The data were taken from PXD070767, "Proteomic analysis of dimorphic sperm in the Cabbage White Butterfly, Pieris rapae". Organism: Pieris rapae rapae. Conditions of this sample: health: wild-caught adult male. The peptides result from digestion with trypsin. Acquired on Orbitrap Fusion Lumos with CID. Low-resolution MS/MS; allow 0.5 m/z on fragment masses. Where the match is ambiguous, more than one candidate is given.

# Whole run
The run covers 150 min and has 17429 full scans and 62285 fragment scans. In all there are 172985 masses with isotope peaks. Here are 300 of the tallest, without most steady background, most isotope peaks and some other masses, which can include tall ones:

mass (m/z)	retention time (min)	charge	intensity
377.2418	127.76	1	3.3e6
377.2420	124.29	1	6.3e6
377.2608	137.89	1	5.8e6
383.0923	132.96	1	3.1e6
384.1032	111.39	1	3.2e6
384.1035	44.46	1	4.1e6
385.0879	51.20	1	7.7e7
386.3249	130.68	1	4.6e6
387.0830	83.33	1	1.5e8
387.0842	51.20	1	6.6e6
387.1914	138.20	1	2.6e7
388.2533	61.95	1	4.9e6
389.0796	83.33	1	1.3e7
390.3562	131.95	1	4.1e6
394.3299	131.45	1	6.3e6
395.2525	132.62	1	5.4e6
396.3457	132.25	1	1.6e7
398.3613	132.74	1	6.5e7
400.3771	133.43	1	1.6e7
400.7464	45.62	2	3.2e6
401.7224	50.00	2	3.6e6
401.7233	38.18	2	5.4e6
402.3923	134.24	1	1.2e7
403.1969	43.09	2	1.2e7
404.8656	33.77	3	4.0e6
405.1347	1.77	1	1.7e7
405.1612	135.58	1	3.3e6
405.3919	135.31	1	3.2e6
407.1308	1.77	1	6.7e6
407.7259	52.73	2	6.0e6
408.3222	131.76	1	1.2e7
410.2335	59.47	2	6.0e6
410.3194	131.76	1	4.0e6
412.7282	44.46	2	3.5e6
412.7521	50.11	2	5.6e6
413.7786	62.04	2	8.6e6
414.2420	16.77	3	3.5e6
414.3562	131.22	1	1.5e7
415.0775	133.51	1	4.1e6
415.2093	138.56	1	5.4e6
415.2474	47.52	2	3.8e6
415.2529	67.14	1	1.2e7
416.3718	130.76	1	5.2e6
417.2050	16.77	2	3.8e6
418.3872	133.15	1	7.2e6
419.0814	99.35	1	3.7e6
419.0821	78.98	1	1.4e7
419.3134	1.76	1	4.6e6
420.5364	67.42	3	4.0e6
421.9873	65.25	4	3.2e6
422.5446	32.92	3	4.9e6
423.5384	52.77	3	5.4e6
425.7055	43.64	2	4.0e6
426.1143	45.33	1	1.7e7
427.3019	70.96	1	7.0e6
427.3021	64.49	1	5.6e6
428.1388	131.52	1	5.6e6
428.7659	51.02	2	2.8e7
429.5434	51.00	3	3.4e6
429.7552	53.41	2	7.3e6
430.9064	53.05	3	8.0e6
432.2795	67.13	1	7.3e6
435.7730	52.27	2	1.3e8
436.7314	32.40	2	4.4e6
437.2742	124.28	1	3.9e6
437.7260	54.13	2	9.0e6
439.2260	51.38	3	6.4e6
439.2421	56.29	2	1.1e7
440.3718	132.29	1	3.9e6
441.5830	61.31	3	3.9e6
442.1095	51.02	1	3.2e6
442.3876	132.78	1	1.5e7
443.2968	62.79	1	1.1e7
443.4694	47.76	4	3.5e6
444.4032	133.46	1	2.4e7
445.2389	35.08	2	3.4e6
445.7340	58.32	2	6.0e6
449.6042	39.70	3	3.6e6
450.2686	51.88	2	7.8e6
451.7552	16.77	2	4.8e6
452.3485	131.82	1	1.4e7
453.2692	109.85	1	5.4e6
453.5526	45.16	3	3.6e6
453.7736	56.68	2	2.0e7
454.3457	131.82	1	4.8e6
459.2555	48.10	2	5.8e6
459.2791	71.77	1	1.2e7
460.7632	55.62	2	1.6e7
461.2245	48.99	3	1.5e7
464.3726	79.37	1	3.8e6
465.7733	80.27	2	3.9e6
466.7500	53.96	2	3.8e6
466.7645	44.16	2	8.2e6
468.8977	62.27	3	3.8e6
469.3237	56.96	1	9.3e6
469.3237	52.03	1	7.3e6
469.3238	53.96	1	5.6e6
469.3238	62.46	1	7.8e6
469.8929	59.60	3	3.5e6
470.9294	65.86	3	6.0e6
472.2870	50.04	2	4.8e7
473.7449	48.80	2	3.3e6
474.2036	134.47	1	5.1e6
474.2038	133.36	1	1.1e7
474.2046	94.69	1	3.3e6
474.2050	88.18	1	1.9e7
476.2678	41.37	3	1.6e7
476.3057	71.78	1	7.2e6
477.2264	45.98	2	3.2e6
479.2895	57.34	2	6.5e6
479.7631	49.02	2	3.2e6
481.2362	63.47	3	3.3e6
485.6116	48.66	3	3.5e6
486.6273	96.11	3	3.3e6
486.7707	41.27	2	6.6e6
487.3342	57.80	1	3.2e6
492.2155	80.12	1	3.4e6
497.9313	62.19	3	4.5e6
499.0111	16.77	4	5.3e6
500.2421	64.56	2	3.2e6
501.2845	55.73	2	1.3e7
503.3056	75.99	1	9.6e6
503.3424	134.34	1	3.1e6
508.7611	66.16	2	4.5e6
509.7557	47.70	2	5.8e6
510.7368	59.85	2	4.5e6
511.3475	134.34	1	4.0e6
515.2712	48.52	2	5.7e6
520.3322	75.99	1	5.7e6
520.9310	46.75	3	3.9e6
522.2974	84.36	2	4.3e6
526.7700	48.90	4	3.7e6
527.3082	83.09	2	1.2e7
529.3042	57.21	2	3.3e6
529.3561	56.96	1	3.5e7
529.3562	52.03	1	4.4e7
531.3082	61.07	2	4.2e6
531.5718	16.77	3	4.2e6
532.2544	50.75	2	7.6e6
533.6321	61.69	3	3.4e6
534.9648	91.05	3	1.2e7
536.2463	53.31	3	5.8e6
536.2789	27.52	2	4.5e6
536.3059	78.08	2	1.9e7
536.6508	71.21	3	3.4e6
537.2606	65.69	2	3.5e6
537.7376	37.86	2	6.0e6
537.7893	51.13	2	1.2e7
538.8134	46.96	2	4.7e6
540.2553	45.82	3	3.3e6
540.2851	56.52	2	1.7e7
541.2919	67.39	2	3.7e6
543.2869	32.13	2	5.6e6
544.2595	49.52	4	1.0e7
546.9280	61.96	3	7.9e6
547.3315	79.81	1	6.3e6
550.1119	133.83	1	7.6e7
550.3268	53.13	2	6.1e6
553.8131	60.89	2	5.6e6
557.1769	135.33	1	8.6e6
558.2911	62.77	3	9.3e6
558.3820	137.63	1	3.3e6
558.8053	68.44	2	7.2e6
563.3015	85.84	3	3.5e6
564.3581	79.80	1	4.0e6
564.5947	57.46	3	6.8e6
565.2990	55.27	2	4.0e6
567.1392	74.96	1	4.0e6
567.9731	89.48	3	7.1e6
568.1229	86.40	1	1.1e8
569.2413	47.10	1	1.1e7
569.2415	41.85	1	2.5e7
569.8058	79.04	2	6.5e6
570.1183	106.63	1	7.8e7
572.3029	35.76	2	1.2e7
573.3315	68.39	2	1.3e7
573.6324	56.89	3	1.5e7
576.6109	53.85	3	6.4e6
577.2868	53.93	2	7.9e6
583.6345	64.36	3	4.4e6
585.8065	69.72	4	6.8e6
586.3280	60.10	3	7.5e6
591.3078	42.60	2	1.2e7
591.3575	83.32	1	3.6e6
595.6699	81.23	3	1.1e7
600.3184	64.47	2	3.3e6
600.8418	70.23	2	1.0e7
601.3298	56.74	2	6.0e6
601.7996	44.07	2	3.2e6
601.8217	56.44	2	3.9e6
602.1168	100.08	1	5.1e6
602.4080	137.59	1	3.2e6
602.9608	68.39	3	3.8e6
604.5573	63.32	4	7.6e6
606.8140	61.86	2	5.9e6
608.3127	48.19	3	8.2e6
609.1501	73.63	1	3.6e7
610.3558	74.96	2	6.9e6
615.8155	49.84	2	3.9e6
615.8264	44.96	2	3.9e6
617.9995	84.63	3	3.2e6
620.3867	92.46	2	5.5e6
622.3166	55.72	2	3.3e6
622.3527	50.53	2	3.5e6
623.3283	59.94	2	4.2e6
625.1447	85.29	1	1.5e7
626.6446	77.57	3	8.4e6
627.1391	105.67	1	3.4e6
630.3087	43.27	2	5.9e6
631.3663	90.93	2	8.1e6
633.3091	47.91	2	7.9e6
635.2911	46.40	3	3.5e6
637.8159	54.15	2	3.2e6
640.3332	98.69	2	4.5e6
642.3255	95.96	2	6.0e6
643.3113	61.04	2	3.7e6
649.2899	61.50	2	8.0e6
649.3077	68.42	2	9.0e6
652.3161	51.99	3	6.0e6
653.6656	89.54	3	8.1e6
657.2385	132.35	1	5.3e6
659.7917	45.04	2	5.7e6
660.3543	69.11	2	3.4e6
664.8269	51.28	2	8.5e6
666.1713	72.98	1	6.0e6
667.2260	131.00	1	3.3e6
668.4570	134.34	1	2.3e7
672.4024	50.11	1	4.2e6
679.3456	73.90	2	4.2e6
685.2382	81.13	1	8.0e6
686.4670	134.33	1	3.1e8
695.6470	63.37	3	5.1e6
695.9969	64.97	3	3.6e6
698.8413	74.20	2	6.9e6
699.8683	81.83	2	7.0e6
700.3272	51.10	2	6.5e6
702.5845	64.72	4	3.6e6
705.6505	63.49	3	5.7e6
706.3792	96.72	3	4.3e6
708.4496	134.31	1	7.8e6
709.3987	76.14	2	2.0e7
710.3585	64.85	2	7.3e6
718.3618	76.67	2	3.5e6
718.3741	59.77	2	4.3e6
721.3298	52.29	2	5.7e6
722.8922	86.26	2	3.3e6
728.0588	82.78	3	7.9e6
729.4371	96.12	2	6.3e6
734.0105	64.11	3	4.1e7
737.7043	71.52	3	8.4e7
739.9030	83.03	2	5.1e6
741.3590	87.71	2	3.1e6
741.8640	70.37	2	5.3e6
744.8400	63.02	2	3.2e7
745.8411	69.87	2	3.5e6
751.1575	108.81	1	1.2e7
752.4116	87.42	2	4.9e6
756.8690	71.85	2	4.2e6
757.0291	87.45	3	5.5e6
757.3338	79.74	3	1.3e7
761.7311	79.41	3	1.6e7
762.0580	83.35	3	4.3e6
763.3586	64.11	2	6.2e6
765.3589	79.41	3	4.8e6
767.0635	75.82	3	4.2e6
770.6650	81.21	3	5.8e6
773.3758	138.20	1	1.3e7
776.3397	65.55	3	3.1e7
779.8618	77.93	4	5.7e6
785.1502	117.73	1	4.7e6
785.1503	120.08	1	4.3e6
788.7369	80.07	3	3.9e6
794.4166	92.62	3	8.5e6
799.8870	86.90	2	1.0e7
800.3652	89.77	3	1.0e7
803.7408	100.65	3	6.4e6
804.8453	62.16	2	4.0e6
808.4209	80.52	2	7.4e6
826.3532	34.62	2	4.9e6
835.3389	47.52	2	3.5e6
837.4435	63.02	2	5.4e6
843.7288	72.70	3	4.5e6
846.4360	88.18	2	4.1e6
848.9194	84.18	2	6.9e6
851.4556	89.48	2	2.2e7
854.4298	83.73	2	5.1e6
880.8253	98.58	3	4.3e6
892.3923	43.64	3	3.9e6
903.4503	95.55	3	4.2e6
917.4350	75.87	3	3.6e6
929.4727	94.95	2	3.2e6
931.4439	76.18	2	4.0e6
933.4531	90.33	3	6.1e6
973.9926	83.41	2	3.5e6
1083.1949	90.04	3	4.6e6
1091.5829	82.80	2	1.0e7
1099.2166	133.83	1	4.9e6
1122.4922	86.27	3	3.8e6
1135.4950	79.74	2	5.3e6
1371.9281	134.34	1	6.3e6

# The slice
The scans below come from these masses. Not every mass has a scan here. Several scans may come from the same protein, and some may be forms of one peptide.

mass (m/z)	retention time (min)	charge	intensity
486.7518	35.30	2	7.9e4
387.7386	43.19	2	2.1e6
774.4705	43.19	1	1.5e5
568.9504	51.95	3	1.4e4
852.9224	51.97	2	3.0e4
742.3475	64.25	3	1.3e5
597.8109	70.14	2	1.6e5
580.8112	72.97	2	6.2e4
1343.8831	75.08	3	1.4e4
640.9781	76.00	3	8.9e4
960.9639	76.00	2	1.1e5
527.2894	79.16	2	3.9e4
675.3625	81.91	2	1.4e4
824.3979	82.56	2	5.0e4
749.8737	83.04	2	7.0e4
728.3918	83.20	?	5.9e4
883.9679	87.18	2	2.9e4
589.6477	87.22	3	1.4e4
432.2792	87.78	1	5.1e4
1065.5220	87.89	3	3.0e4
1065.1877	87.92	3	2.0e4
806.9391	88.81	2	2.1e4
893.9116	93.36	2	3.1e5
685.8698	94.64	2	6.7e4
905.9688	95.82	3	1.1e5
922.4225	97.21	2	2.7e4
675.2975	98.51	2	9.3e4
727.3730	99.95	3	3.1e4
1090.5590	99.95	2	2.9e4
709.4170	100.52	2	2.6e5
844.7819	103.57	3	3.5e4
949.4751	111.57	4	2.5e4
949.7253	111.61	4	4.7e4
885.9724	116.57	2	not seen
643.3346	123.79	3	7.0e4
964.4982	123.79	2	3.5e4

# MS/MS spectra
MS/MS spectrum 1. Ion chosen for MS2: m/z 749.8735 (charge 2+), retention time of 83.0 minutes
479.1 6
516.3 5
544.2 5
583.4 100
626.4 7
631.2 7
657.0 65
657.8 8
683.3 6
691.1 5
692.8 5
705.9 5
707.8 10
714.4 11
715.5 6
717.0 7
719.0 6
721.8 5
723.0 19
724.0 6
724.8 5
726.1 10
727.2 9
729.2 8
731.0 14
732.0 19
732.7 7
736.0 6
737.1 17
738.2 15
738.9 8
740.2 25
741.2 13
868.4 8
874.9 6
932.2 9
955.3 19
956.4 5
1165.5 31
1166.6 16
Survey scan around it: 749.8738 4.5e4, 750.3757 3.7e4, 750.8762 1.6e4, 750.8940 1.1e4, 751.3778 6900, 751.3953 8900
Fragment ions:
y5: 479.1
a5: 516.3
b5: 544.2
y11^2: 583.4
y6: 626.4
b6: 631.2
y12^2: 657.0
y8: 868.4
y9: 955.3
y9 M+1: 956.4
y11: 1165.5
y11 M+1: 1166.6
Peptide candidates:
#1 GEFPLSIEFTSSGK | 0.99
Source protein: Parkin coregulated gene protein homolog (PIBRA_LOCUS13281, A0A9P0XKF4, Pieris brassicae)

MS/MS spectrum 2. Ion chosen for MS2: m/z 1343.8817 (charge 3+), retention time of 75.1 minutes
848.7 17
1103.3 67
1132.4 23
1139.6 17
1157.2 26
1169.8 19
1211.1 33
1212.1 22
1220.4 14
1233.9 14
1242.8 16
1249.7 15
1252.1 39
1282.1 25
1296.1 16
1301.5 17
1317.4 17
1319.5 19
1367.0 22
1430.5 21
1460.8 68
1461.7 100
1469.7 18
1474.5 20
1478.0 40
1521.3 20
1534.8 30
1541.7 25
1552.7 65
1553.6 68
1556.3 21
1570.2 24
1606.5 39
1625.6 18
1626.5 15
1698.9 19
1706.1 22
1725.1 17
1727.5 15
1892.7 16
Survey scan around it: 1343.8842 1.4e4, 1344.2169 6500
Fragment ions: nothing assigned
Peptide candidates: unassigned

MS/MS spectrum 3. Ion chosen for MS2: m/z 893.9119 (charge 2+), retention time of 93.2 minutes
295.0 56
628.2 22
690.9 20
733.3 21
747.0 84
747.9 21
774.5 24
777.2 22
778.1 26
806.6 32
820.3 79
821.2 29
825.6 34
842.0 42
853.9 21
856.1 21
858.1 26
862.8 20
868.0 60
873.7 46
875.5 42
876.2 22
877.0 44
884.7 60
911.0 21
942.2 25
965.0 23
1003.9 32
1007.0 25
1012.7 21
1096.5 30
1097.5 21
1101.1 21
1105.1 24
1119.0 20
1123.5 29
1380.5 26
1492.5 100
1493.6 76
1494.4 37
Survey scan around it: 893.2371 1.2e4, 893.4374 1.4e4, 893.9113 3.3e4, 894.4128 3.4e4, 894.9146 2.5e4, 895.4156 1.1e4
Fragment ions:
y2: 295.0
b12^2: 747.0
b13^2: 820.3
precursor-H2O^2: 884.7
b12: 1492.5
b12 M+1: 1493.6
Peptide candidates:
#1 DIVQYIC(cam)DKEDIFE | 0.60
Source protein: Acyl carrier protein (PIBRA_LOCUS5133, A0A9P0TGC2, Pieris brassicae), if the peptide is right

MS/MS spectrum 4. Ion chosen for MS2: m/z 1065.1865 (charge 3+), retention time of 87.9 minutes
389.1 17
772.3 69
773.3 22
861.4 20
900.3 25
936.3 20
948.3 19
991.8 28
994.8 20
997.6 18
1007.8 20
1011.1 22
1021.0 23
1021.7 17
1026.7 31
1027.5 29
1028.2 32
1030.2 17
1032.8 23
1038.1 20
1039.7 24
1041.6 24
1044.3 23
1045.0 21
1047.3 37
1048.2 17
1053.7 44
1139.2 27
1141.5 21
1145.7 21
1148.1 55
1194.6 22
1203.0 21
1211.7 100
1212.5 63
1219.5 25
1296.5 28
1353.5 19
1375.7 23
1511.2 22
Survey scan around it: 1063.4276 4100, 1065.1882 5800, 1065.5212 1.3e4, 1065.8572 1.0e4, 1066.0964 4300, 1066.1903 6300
Fragment ions:
y3: 389.1
y7: 772.3
y8: 900.3
b17-H2O^2: 936.3
b18^2: 1026.7
y9: 1028.2
y10: 1141.5
b21-NH3^2 or b21-H2O^2: 1203.0
b21^2: 1211.7
Peptide candidates:
#1 NTQDFTGHALALYLDDNYLQQPASQTIR | 0.60
Source protein: Rab GDP dissociation inhibitor (PIBRA_LOCUS11947, A0A9P0TRL1, Pieris brassicae), if the peptide is right

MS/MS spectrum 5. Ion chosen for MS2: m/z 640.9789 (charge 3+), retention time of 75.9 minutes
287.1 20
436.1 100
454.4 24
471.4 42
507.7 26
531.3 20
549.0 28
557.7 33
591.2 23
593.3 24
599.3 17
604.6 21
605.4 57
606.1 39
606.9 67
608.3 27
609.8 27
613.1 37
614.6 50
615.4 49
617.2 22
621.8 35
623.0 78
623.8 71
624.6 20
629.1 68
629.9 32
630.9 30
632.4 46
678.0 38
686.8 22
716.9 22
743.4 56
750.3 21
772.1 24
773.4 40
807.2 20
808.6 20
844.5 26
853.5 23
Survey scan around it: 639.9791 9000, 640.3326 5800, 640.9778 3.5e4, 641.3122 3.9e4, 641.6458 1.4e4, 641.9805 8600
Fragment ions:
b3: 287.1
y3 or b9^2: 436.1
b11^2: 507.7
y4: 549.0
b12^2: 557.7
y5 or b14-H2O^2: 678.0
b14^2: 686.8
y13-H2O^2: 716.9
b15^2: 743.4
b8: 772.1
y6: 807.2
y16-H2O^2: 844.5
y16^2: 853.5
Peptide candidates:
#1 TNAALAETVAATEELC(cam)EK | 0.99
Source protein: Tektin (PIBRA_LOCUS6407, A0A9P0TDY3, Pieris brassicae)

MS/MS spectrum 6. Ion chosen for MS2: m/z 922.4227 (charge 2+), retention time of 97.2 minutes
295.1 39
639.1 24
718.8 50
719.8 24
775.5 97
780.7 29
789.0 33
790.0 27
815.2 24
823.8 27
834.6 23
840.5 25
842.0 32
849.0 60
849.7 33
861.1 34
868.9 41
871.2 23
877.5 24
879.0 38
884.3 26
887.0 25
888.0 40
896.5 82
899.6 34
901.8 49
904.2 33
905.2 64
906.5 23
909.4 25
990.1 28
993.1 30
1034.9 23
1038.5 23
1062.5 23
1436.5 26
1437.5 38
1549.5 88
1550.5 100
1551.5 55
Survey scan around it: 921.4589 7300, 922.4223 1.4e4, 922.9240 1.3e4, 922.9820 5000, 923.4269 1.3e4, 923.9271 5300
Fragment ions:
y2: 295.1
b11^2: 718.8
b12^2: 775.5
b6: 789.0
b13^2: 849.0
b11: 1436.5
b12: 1549.5
b12 M+1: 1550.5
Peptide candidates:
#1 (cam)-DIVQYIC(cam)DKEDIFE | 0.35
Source protein: Acyl carrier protein (PIBRA_LOCUS5133, A0A9P0TGC2, Pieris brassicae), if the peptide is right

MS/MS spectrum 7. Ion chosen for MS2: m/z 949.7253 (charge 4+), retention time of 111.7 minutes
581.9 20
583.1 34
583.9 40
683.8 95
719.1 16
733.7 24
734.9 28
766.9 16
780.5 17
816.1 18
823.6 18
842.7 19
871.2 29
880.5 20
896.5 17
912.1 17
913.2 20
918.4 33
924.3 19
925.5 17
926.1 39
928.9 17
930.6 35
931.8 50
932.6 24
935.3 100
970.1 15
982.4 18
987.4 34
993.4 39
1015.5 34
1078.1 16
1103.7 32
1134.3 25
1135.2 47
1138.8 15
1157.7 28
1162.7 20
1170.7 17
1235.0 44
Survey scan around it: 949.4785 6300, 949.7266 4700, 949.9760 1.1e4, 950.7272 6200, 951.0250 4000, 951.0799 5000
Fragment ions:
b11^2: 683.8
b21^3: 823.6
b22^3: 842.7
y7: 896.5
b15^2: 918.4
y8: 993.4
b18^2: 1078.1
y29^3: 1162.7
b21^2: 1235.0
Peptide candidates:
#1 VPIENLDFHHYLPIFFDGLAEGNYPFNFIVEK isolated at M+1 | 0.55
#2 VPIEN(deam)LDFHHYLPIFFDGLAEGNYPFNFIVEK | 0.15
#3 VPIENLDFHHYLPIFFDGLAEGN(deam)YPFNFIVEK | 0.05
Source protein: Parkin coregulated gene protein homolog (PIBRA_LOCUS13281, A0A9P0XKF4, Pieris brassicae), if the peptide is right

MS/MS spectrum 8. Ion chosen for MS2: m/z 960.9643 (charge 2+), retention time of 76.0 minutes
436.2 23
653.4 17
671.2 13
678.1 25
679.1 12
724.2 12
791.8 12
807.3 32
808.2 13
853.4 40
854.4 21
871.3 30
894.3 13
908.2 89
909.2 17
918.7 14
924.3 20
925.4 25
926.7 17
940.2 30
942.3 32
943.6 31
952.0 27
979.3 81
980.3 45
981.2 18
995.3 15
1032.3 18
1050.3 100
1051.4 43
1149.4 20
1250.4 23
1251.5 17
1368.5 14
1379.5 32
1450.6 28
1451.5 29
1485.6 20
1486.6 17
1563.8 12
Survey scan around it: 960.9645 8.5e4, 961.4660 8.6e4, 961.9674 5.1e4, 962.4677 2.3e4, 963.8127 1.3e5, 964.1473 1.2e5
Fragment ions:
y3: 436.2
b7: 671.2
y5: 678.1
y5 M+1: 679.1
y6: 807.3
y6 M+1: 808.2
y16^2: 853.4
b9: 871.3
y7: 908.2
y7 M+1: 909.2
b10-H2O: 924.3
b10-NH3: 925.4
b10: 942.3
precursor-H2O^2: 952.0
y8: 979.3
y8 M+1: 980.3
b11-H2O: 995.3
y9-H2O: 1032.3
y9: 1050.3
y9 M+1: 1051.4
y10: 1149.4
y11: 1250.4
y11 M+1: 1251.5
y12: 1379.5
y13: 1450.6
y13 M+1: 1451.5
b15: 1485.6
b15 M+1: 1486.6
y14: 1563.8
Peptide candidates:
#1 TNAALAETVAATEELC(cam)EK | 0.99
Source protein: Tektin (PIBRA_LOCUS6407, A0A9P0TDY3, Pieris brassicae)

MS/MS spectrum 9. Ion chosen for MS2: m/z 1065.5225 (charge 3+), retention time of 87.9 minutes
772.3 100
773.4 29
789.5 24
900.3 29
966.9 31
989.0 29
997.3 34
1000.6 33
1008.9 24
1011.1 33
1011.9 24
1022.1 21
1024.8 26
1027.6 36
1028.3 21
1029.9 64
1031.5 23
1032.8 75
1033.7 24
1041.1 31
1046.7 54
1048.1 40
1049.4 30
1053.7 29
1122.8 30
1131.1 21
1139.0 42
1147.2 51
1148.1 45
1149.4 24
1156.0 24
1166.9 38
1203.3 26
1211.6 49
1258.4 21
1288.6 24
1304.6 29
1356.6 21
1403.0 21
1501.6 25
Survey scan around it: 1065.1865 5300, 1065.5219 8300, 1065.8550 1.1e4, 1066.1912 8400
Fragment ions:
y7: 772.3
y8: 900.3
y9: 1028.3
y20^2: 1147.2
b21^2: 1211.6
y11: 1304.6
b25^2: 1403.0
Peptide candidates:
#1 NTQDFTGHALALYLDDNYLQQPASQTIR isolated at M+1 | 0.80
Source protein: Rab GDP dissociation inhibitor (PIBRA_LOCUS11947, A0A9P0TRL1, Pieris brassicae), if the peptide is right

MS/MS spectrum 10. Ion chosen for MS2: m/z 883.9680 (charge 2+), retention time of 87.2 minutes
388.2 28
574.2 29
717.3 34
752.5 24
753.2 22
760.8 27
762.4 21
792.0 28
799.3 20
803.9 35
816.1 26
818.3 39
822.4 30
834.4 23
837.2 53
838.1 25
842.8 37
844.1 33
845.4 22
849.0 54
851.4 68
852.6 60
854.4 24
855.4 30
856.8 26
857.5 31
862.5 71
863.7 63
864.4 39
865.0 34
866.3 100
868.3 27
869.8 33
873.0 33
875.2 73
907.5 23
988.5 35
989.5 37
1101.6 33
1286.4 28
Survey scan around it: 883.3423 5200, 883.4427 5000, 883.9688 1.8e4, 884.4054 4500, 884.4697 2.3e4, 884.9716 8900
Fragment ions:
y3: 388.2
y5: 574.2
y13^2: 717.3
y14^2: 753.2
b7-NH3: 762.4
y9: 988.5
y10: 1101.6
y12: 1286.4
Peptide candidates:
#1 YVAFGQLIDGESVLQK | 0.99
Source protein: PPIase cyclophilin-type domain-containing protein (PIBRA_LOCUS4444, A0A9P0X7R7, Pieris brassicae)

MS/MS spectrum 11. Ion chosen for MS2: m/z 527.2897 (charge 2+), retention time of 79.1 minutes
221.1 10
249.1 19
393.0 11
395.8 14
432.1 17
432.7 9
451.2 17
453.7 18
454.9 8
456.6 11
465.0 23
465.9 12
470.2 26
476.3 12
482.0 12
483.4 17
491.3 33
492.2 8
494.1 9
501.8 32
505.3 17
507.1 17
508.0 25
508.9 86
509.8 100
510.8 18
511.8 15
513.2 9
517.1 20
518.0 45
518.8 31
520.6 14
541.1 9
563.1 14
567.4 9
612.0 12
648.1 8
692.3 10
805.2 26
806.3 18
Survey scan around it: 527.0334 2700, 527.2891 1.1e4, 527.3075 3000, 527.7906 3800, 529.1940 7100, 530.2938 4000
Fragment ions:
a2: 221.1
b2: 249.1
y3-H2O: 432.1
b4: 491.3
b4 M+1: 492.2
precursor-H2O^2: 518.0
y4: 563.1
y5: 692.3
y6: 805.2
Peptide candidates:
#1 TFLEIQFR | 0.40
Source protein: PPIase cyclophilin-type domain-containing protein (PIBRA_LOCUS4444, A0A9P0X7R7, Pieris brassicae), if the peptide is right

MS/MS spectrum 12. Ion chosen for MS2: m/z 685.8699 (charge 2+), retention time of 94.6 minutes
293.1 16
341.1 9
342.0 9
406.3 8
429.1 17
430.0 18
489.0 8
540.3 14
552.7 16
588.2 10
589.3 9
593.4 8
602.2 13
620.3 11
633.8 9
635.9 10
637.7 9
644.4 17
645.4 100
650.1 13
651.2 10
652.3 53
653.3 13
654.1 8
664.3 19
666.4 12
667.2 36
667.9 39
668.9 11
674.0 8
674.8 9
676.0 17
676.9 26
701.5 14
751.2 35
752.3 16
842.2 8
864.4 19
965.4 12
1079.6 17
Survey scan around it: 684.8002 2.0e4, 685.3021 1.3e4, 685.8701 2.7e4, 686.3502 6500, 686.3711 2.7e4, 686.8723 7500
Fragment ions:
b2: 293.1
b3: 406.3
b5-H2O: 602.2
b5: 620.3
y5: 652.3
y5 M+1: 653.3
precursor-H2O^2: 676.9
y6: 751.2
y6 M+1: 752.3
y7: 864.4
y8: 965.4
Peptide candidates:
#1 YELTIVPFFNK | 0.99
Source protein: ATP synthase subunit gamma, mitochondrial (PIBRA_LOCUS14504, A0A9P0TVA5, Pieris brassicae)

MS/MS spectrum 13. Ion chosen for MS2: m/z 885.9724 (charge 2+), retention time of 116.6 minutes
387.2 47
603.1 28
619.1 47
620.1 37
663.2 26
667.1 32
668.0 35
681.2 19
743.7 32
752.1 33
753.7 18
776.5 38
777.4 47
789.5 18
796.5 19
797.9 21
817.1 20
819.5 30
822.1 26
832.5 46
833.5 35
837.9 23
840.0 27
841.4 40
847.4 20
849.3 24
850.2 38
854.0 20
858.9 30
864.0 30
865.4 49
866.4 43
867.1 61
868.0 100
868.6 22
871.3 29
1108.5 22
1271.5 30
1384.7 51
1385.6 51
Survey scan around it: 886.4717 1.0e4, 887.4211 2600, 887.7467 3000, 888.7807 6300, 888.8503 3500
Fragment ions:
y4: 387.2
y6 or b6-H2O: 663.2
b6: 681.2
y7: 776.5
b7-H2O: 849.3
b9: 1108.5
b10: 1271.5
b11: 1384.7
b11 M+1: 1385.6
Peptide candidates:
#1 ELPNNIWQIYIPIAS | 0.90
Source protein: Uncharacterized protein (PIBRA_LOCUS7714, A0A9P0TID2, Pieris brassicae)

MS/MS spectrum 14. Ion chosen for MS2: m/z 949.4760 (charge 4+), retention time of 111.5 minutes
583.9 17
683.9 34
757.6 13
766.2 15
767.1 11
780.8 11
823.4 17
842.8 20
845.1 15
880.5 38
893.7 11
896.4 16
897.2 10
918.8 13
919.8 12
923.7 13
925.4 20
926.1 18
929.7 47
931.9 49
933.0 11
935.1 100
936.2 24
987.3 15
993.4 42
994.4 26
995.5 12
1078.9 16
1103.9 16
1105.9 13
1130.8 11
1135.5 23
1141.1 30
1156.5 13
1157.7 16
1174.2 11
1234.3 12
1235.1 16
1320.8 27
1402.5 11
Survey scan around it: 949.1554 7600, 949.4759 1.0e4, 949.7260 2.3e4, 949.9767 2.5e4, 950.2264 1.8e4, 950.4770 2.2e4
Fragment ions:
b14^2: 845.1
b23^3: 880.5
y7: 896.4
b24^3: 935.1
y8: 993.4
y8 M+1: 994.4
b29^3: 1141.1
y9: 1156.5
b30^3: 1174.2
b21^2: 1235.1
Peptide candidates:
#1 VPIENLDFHHYLPIFFDGLAEGNYPFNFIVEK | 0.90
Source protein: Parkin coregulated gene protein homolog (PIBRA_LOCUS13281, A0A9P0XKF4, Pieris brassicae)

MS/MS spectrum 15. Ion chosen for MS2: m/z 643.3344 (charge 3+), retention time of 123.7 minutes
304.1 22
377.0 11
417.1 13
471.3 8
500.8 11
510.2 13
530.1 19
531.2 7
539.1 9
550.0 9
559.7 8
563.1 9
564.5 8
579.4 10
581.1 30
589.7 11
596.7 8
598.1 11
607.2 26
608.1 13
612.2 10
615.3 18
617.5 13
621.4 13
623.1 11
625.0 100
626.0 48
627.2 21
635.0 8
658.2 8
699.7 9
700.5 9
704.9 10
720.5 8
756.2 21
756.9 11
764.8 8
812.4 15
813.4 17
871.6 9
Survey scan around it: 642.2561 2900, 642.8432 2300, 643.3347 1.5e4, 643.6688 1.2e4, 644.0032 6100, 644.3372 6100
Fragment ions:
y2: 304.1
y3: 417.1
y4: 530.1
y4 M+1: 531.2
b11^2: 579.4
y10^2: 615.3
y5: 658.2
b13^2: 699.7
y13^2: 764.8
b8: 812.4
y15^2: 871.6
Peptide candidates:
#1 GENVADLIEDTLQILER | 0.99
Source protein: Parkin coregulated gene protein homolog (PIBRA_LOCUS13281, A0A9P0XKF4, Pieris brassicae)

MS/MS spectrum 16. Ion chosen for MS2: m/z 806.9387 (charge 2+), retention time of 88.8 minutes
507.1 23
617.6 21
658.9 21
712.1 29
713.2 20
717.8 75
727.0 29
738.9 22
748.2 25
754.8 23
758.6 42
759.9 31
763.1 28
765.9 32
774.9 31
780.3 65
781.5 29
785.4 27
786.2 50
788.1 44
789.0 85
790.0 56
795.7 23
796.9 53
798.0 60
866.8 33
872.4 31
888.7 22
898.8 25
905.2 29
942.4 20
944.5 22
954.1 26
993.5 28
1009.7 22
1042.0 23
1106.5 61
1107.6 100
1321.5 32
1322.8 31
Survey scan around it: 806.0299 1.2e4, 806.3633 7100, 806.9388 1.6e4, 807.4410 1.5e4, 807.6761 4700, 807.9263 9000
Fragment ions:
b4: 507.1
precursor-H2O^2: 798.0
y8: 1009.7
y9: 1106.5
y11: 1321.5
Peptide candidates:
#1 YQSQPVYLFILNK | 0.90
Source protein: DUF4746 domain-containing protein (PMACD_LOCUS2709, A0A821NH38, Pieris macdunnoughi)

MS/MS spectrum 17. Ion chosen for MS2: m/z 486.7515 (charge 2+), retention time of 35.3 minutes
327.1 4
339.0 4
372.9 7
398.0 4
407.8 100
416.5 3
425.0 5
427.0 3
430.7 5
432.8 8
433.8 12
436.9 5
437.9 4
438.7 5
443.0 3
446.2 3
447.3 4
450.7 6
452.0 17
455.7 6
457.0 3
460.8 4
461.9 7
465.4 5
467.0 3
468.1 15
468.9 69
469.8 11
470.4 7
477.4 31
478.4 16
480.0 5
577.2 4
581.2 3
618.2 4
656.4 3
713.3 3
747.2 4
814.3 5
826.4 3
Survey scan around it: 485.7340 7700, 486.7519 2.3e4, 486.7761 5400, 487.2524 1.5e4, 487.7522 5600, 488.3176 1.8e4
Fragment ions:
b4: 327.1
b5: 398.0
y8^2: 407.8
b6: 468.9
b6 M+1: 469.8
precursor-H2O^2: 477.4
y8: 814.3
b9: 826.4
Peptide candidates:
#1 ASPAAADIEK | 0.85
Source protein: Large ribosomal subunit protein P2 (PIBRA_LOCUS5036, A0A9P0TH73, Pieris brassicae)

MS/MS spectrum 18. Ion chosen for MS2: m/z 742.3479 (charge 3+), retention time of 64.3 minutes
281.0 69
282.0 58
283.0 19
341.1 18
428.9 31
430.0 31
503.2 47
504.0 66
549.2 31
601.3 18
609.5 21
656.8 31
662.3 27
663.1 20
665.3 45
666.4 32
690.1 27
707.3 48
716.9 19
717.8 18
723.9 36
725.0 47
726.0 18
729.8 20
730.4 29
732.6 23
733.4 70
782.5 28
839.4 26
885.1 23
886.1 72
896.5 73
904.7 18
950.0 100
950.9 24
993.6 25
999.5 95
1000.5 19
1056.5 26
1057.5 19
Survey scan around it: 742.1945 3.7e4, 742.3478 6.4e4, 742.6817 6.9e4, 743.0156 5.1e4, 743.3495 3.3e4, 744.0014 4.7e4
Fragment ions:
y5: 549.2
b10^2: 601.3
y6: 662.3
b11^2: 665.3
y7: 733.4
b13^2: 782.5
b14^2: 839.4
y8: 896.5
b15^2: 904.7
y16^2: 950.0
y17^2: 999.5
y18^2: 1056.5
Peptide candidates:
#1 LNVENC(cam)RDEAQYALMAEAK | 0.99
Source protein: Tektin (PIBRA_LOCUS6407, A0A9P0TDY3, Pieris brassicae)

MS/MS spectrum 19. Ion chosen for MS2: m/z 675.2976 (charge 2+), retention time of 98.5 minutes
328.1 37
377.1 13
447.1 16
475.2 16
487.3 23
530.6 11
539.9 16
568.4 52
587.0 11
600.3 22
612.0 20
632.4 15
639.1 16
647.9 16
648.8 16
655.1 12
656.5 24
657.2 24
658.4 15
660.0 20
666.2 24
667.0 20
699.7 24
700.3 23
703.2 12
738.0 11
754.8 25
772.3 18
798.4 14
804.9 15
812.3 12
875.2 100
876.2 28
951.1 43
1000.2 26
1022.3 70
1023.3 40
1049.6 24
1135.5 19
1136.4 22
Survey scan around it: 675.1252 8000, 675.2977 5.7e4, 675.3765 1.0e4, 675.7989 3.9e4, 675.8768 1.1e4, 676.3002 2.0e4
Fragment ions:
b3: 328.1
y3: 377.1
a4: 447.1
b4: 475.2
y4: 539.9
y9^2: 568.4
precursor-H2O^2: 666.2
y5: 703.2
y7: 875.2
y7 M+1: 876.2
y8: 1022.3
y8 M+1: 1023.3
y9: 1135.5
Peptide candidates:
#1 VDIFGDYYDDK | 0.99
Source protein: Uncharacterized protein (PMACD_LOCUS16040, A0A821Y918, Pieris macdunnoughi)

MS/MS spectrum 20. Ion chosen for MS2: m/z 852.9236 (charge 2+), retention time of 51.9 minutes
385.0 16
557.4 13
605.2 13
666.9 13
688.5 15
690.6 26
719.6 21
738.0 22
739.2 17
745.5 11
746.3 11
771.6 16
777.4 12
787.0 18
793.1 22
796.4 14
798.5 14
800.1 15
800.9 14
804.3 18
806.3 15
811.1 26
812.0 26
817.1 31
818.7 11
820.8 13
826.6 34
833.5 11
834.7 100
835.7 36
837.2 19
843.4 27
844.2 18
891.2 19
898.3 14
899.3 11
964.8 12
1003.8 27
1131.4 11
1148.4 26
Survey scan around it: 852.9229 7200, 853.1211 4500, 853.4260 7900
Fragment ions:
b5: 557.4
y5: 605.2
y12^2: 688.5
y7: 777.4
b7-H2O: 796.4
y8: 891.2
y10-NH3: 1131.4
y10: 1148.4
Peptide candidates:
#1 TIDQVEQNTAETSIR | 0.90
Source protein: PPIase cyclophilin-type domain-containing protein (PIBRA_LOCUS4444, A0A9P0X7R7, Pieris brassicae)

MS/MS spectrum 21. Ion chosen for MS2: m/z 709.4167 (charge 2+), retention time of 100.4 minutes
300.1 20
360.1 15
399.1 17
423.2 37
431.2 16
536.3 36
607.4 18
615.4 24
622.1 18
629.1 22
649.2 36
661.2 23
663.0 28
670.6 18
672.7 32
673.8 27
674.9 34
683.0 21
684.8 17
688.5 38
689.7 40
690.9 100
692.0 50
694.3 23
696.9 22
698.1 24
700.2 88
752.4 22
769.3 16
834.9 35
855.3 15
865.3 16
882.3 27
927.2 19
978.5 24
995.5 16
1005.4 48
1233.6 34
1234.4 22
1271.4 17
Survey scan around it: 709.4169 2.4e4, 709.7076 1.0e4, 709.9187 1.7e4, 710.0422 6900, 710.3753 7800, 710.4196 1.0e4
Fragment ions:
b3: 300.1
y3: 423.2
y4: 536.3
y5: 649.2
precursor-H2O^2: 700.2
b7: 769.3
b8-NH3: 865.3
b8: 882.3
b9-NH3: 978.5
b9: 995.5
y8: 1005.4
y10: 1233.6
y10 M+1: 1234.4
Peptide candidates:
#1 IADIENLIIYLK | 0.50
#2 IADIENLILYLK | 0.50
These differ only by I and L, which have the same mass.
Source protein: Tektin (PIBRA_LOCUS6407, A0A9P0TDY3, Pieris brassicae)

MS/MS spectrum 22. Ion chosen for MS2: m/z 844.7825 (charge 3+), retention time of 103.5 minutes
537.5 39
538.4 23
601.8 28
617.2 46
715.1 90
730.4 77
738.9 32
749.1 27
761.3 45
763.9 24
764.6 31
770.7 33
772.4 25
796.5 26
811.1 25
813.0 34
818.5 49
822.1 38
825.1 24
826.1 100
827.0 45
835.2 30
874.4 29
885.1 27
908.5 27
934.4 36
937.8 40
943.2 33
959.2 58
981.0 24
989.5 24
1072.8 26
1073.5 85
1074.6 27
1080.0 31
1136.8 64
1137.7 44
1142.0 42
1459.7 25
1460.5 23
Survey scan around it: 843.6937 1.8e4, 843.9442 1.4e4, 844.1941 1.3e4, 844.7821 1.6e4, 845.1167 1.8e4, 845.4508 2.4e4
Fragment ions:
y9^2: 537.5
y5 or b5: 617.2
y12^2: 715.1
y6: 730.4
y13^2: 772.4
y16^2: 885.1
b9: 989.5
y9: 1073.5
y9 M+1: 1074.6
y19^2: 1080.0
y20^2: 1136.8
b13: 1459.7
b13 M+1: 1460.5
Peptide candidates:
#1 FLLDKFPGADPEEPFVILTEVR | 0.90
Source protein: Tetratricopeptide repeat protein 29 (PIBRA_LOCUS9554, A0A9P0TJA0, Pieris brassicae)

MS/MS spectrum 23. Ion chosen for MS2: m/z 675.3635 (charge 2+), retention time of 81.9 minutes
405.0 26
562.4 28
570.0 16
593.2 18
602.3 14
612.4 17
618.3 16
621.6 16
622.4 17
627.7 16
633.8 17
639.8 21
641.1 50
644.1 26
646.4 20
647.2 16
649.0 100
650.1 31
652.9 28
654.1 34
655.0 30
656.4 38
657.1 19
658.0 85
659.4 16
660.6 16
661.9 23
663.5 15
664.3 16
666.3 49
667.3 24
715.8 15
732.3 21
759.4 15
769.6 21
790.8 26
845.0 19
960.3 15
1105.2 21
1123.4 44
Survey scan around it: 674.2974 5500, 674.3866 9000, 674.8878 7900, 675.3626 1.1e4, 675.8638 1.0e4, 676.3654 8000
Fragment ions:
y3: 405.0
y9^2: 562.4
b5: 618.3
precursor-H2O^2: 666.3
y6: 732.3
y8: 960.3
y9: 1123.4
Peptide candidates:
#1 LLYDLDIVEEK | 0.60
Source protein: Eukaryotic translation initiation factor 5 (PIBRA_LOCUS1835, A0A9P0T1H0, Pieris brassicae), if the peptide is right

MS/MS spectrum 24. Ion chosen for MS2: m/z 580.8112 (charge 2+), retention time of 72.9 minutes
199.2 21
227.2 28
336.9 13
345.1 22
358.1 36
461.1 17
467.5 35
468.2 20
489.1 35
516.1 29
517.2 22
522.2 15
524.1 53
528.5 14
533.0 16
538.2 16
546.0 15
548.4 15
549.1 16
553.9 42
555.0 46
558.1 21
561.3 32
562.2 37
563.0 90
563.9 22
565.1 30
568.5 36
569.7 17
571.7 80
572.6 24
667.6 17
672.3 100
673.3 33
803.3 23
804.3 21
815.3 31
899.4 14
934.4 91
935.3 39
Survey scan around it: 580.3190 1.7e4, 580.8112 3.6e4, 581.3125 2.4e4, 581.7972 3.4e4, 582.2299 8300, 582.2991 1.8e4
Fragment ions:
a2: 199.2
b2: 227.2
b3: 358.1
a4: 461.1
y8^2: 467.5
b4: 489.1
y9^2: 524.1
precursor-H2O^2: 571.7
y6: 672.3
y6 M+1: 673.3
y7: 803.3
b8: 899.4
y8: 934.4
y8 M+1: 935.3
Peptide candidates:
#1 ILMMPEAISR | 0.80
Source protein: Tektin (PIBRA_LOCUS6407, A0A9P0TDY3, Pieris brassicae), if the peptide is right

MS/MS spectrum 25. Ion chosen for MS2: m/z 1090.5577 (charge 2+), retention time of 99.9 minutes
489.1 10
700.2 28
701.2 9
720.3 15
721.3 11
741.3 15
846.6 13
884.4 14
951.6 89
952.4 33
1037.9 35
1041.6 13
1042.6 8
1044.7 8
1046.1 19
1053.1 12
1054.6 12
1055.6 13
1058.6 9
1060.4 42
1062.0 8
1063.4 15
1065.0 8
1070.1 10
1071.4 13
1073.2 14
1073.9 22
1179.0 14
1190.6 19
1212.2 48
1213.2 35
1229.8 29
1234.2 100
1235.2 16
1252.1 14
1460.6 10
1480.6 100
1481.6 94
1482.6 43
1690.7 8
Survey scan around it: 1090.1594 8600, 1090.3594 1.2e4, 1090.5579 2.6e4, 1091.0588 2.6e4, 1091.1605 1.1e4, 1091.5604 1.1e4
Fragment ions:
b6: 700.2
b6 M+1: 701.2
y6: 720.3
y13^2: 741.3
y17^2: 951.6
b13: 1460.6
y13: 1480.6
y13 M+1: 1481.6
y15: 1690.7
Peptide candidates:
#1 YDPNPIPGLC(cam)GLYPLYLSK | 0.90
Source protein: Uncharacterized protein (PIBRA_LOCUS7714, A0A9P0TID2, Pieris brassicae)

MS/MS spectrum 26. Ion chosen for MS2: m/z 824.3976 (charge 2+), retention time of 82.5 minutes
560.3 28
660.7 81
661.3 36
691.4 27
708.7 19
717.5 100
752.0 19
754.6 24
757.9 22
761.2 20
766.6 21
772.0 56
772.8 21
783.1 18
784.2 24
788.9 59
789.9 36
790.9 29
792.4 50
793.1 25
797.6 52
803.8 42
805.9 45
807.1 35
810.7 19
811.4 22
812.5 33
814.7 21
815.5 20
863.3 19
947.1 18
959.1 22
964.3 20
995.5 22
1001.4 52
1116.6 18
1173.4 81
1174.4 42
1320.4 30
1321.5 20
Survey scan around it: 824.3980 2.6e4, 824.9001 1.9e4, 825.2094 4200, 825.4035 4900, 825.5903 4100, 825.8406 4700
Relative to scan 19, the neutral mass is about 298.20 Da heavier. Shifted by that mass, divided by the ion's charge: that scan's y5 to 1001.4 (y8 here), y7 to 1173.4 (y10 here), y8 to 1320.4 (y11 here), y9^2 to 717.5 (y12^2 here).
Fragment ions:
y5: 560.3
y11^2: 660.7
y12^2: 717.5
y8: 1001.4
y9: 1116.6
y10: 1173.4
y10 M+1: 1174.4
y11: 1320.4
y11 M+1: 1321.5
Peptide candidates:
#1 VDIFGDYYDDKVAK | 0.99
Source protein: Uncharacterized protein (PMACD_LOCUS16040, A0A821Y918, Pieris macdunnoughi)

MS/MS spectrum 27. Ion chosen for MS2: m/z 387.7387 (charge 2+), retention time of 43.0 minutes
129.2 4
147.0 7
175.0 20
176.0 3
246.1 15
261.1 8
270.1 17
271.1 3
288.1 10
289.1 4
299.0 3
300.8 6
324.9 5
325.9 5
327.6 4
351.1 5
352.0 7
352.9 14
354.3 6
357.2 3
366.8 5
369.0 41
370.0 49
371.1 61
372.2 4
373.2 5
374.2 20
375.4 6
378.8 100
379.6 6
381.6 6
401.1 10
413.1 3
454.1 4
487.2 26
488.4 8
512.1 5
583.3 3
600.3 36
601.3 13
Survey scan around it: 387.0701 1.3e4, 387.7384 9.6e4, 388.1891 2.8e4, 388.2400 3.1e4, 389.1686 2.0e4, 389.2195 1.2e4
Fragment ions:
b2: 175.0
y2: 261.1
b3-H2O: 270.1
b3: 288.1
y3-NH3: 357.2
a4: 373.2
y3: 374.2
y3 M+1: 375.4
precursor-H2O^2: 378.8
b4: 401.1
y4: 487.2
y4 M+1: 488.4
y5: 600.3
y5 M+1: 601.3
Peptide candidates:
#1 SSLIINK | 0.85
Source protein: Uncharacterized protein (PMACD_LOCUS16040, A0A821Y918, Pieris macdunnoughi)

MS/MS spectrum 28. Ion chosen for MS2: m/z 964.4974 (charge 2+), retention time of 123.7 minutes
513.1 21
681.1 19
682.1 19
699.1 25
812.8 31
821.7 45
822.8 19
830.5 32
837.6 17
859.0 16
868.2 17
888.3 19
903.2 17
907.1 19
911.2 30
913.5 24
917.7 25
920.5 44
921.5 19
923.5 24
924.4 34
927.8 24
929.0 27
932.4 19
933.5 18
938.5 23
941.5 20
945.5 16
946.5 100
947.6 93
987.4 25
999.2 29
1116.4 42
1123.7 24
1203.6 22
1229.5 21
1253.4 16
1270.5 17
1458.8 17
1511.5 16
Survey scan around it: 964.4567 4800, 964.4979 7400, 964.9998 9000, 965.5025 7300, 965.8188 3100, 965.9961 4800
Fragment ions:
b7-H2O: 681.1
b7-NH3: 682.1
b7: 699.1
b9-NH3: 924.4
b9: 941.5
y8: 987.4
y9: 1116.4
y10: 1229.5
b12-NH3: 1253.4
b12: 1270.5
b14: 1511.5
Peptide candidates:
#1 GENVADLIEDTLQILER | 0.90
Source protein: Parkin coregulated gene protein homolog (PIBRA_LOCUS13281, A0A9P0XKF4, Pieris brassicae)

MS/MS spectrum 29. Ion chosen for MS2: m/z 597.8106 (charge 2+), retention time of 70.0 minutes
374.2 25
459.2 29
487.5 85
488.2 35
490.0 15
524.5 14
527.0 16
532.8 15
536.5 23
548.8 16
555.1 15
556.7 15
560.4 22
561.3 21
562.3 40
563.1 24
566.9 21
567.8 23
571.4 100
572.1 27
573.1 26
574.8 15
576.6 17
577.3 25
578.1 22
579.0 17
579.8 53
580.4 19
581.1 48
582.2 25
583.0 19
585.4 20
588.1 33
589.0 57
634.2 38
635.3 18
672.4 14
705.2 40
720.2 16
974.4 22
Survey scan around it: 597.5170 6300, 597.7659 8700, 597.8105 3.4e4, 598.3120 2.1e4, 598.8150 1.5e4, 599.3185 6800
Fragment ions:
y3: 374.2
y8^2: 459.2
y9^2: 488.2
b5: 490.0
precursor-H2O^2: 589.0
y5: 634.2
y5 M+1: 635.3
y6: 705.2
y9: 974.4
Peptide candidates:
#1 YGGPDAFINIK | 0.99
Source protein: Parkin coregulated gene protein homolog (PIBRA_LOCUS13281, A0A9P0XKF4, Pieris brassicae)

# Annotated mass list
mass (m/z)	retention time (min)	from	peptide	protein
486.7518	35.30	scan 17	ASPAAADIEK	Large ribosomal subunit protein P2 (A0A9P0TH73)
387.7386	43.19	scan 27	SSLIINK	Uncharacterized protein (A0A821Y918)
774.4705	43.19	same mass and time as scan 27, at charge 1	SSLIINK	Uncharacterized protein (A0A821Y918)
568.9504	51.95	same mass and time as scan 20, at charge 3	TIDQVEQNTAETSIR	PPIase cyclophilin-type domain-containing protein (A0A9P0X7R7)
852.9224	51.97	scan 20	TIDQVEQNTAETSIR	PPIase cyclophilin-type domain-containing protein (A0A9P0X7R7)
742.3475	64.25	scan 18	LNVENC(cam)RDEAQYALMAEAK	Tektin (A0A9P0TDY3)
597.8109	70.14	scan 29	YGGPDAFINIK	Parkin coregulated gene protein homolog (A0A9P0XKF4)
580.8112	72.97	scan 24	ILMMPEAISR (uncertain)	Tektin (A0A9P0TDY3), if the peptide is right
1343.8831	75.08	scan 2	unknown	-
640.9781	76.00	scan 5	TNAALAETVAATEELC(cam)EK	Tektin (A0A9P0TDY3)
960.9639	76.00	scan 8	TNAALAETVAATEELC(cam)EK	Tektin (A0A9P0TDY3)
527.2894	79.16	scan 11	TFLEIQFR (only a guess)	PPIase cyclophilin-type domain-containing protein (A0A9P0X7R7), if the peptide is right
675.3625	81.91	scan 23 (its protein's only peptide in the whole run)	LLYDLDIVEEK (uncertain)	Eukaryotic translation initiation factor 5 (A0A9P0T1H0), if the peptide is right (rests on one peptide)
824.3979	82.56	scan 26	VDIFGDYYDDKVAK	Uncharacterized protein (A0A821Y918)
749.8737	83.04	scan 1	GEFPLSIEFTSSGK	Parkin coregulated gene protein homolog (A0A9P0XKF4)
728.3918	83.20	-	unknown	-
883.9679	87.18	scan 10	YVAFGQLIDGESVLQK	PPIase cyclophilin-type domain-containing protein (A0A9P0X7R7)
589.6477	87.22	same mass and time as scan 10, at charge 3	YVAFGQLIDGESVLQK	PPIase cyclophilin-type domain-containing protein (A0A9P0X7R7)
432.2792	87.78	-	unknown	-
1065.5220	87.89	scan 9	NTQDFTGHALALYLDDNYLQQPASQTIR isolated at M+1 (uncertain)	Rab GDP dissociation inhibitor (A0A9P0TRL1), if the peptide is right
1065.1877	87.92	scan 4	NTQDFTGHALALYLDDNYLQQPASQTIR (uncertain)	Rab GDP dissociation inhibitor (A0A9P0TRL1), if the peptide is right
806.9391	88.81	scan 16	YQSQPVYLFILNK	DUF4746 domain-containing protein (A0A821NH38)
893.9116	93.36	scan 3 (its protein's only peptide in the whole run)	DIVQYIC(cam)DKEDIFE (uncertain)	Acyl carrier protein (A0A9P0TGC2), if the peptide is right (rests on one peptide)
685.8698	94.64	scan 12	YELTIVPFFNK	ATP synthase subunit gamma, mitochondrial (A0A9P0TVA5)
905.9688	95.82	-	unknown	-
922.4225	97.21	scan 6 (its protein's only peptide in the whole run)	(cam)-DIVQYIC(cam)DKEDIFE (only a guess)	Acyl carrier protein (A0A9P0TGC2), if the peptide is right (rests on one peptide)
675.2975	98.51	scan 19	VDIFGDYYDDK	Uncharacterized protein (A0A821Y918)
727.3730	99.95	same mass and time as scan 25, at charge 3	YDPNPIPGLC(cam)GLYPLYLSK	Uncharacterized protein (A0A9P0TID2)
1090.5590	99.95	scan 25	YDPNPIPGLC(cam)GLYPLYLSK	Uncharacterized protein (A0A9P0TID2)
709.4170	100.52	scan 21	IADIENLIIYLK (I or L uncertain)	Tektin (A0A9P0TDY3)
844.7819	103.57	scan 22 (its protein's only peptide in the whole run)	FLLDKFPGADPEEPFVILTEVR	Tetratricopeptide repeat protein 29 (A0A9P0TJA0) (rests on one peptide)
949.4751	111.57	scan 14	VPIENLDFHHYLPIFFDGLAEGNYPFNFIVEK	Parkin coregulated gene protein homolog (A0A9P0XKF4)
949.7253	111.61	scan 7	VPIENLDFHHYLPIFFDGLAEGNYPFNFIVEK isolated at M+1 (uncertain)	Parkin coregulated gene protein homolog (A0A9P0XKF4), if the peptide is right
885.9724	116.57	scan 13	ELPNNIWQIYIPIAS	Uncharacterized protein (A0A9P0TID2)
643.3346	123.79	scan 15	GENVADLIEDTLQILER	Parkin coregulated gene protein homolog (A0A9P0XKF4)
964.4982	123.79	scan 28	GENVADLIEDTLQILER	Parkin coregulated gene protein homolog (A0A9P0XKF4)

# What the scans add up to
- Scans 1, 14, 15, 28 and 29: 4 peptides of Parkin coregulated gene protein homolog (PIBRA_LOCUS13281, A0A9P0XKF4, Pieris brassicae). These scans cover residues 77-90, 96-127 and 216-243 of its 255 residues. Scan 7 may belong here too.
- Scans 5, 8, 18 and 21: 3 peptides of Tektin (PIBRA_LOCUS6407, A0A9P0TDY3, Pieris brassicae). These scans cover residues 358-375, 387-398 and 423-441 of its 505 residues. Scan 24 may belong here too.
- Scans 10 and 20: 2 peptides of PPIase cyclophilin-type domain-containing protein (PIBRA_LOCUS4444, A0A9P0X7R7, Pieris brassicae). These scans cover residues 283-298 and 779-793 of its 857 residues. Scan 11 may belong here too.
- Scans 13 and 25: 2 peptides of Uncharacterized protein (PIBRA_LOCUS7714, A0A9P0TID2, Pieris brassicae). These scans cover residues 171-189 and 264-278 of its 278 residues.
- Scans 19, 26 and 27: 3 peptides of Uncharacterized protein (PMACD_LOCUS16040, A0A821Y918, Pieris macdunnoughi). These scans cover residues 19-25 and 79-92 of its 192 residues.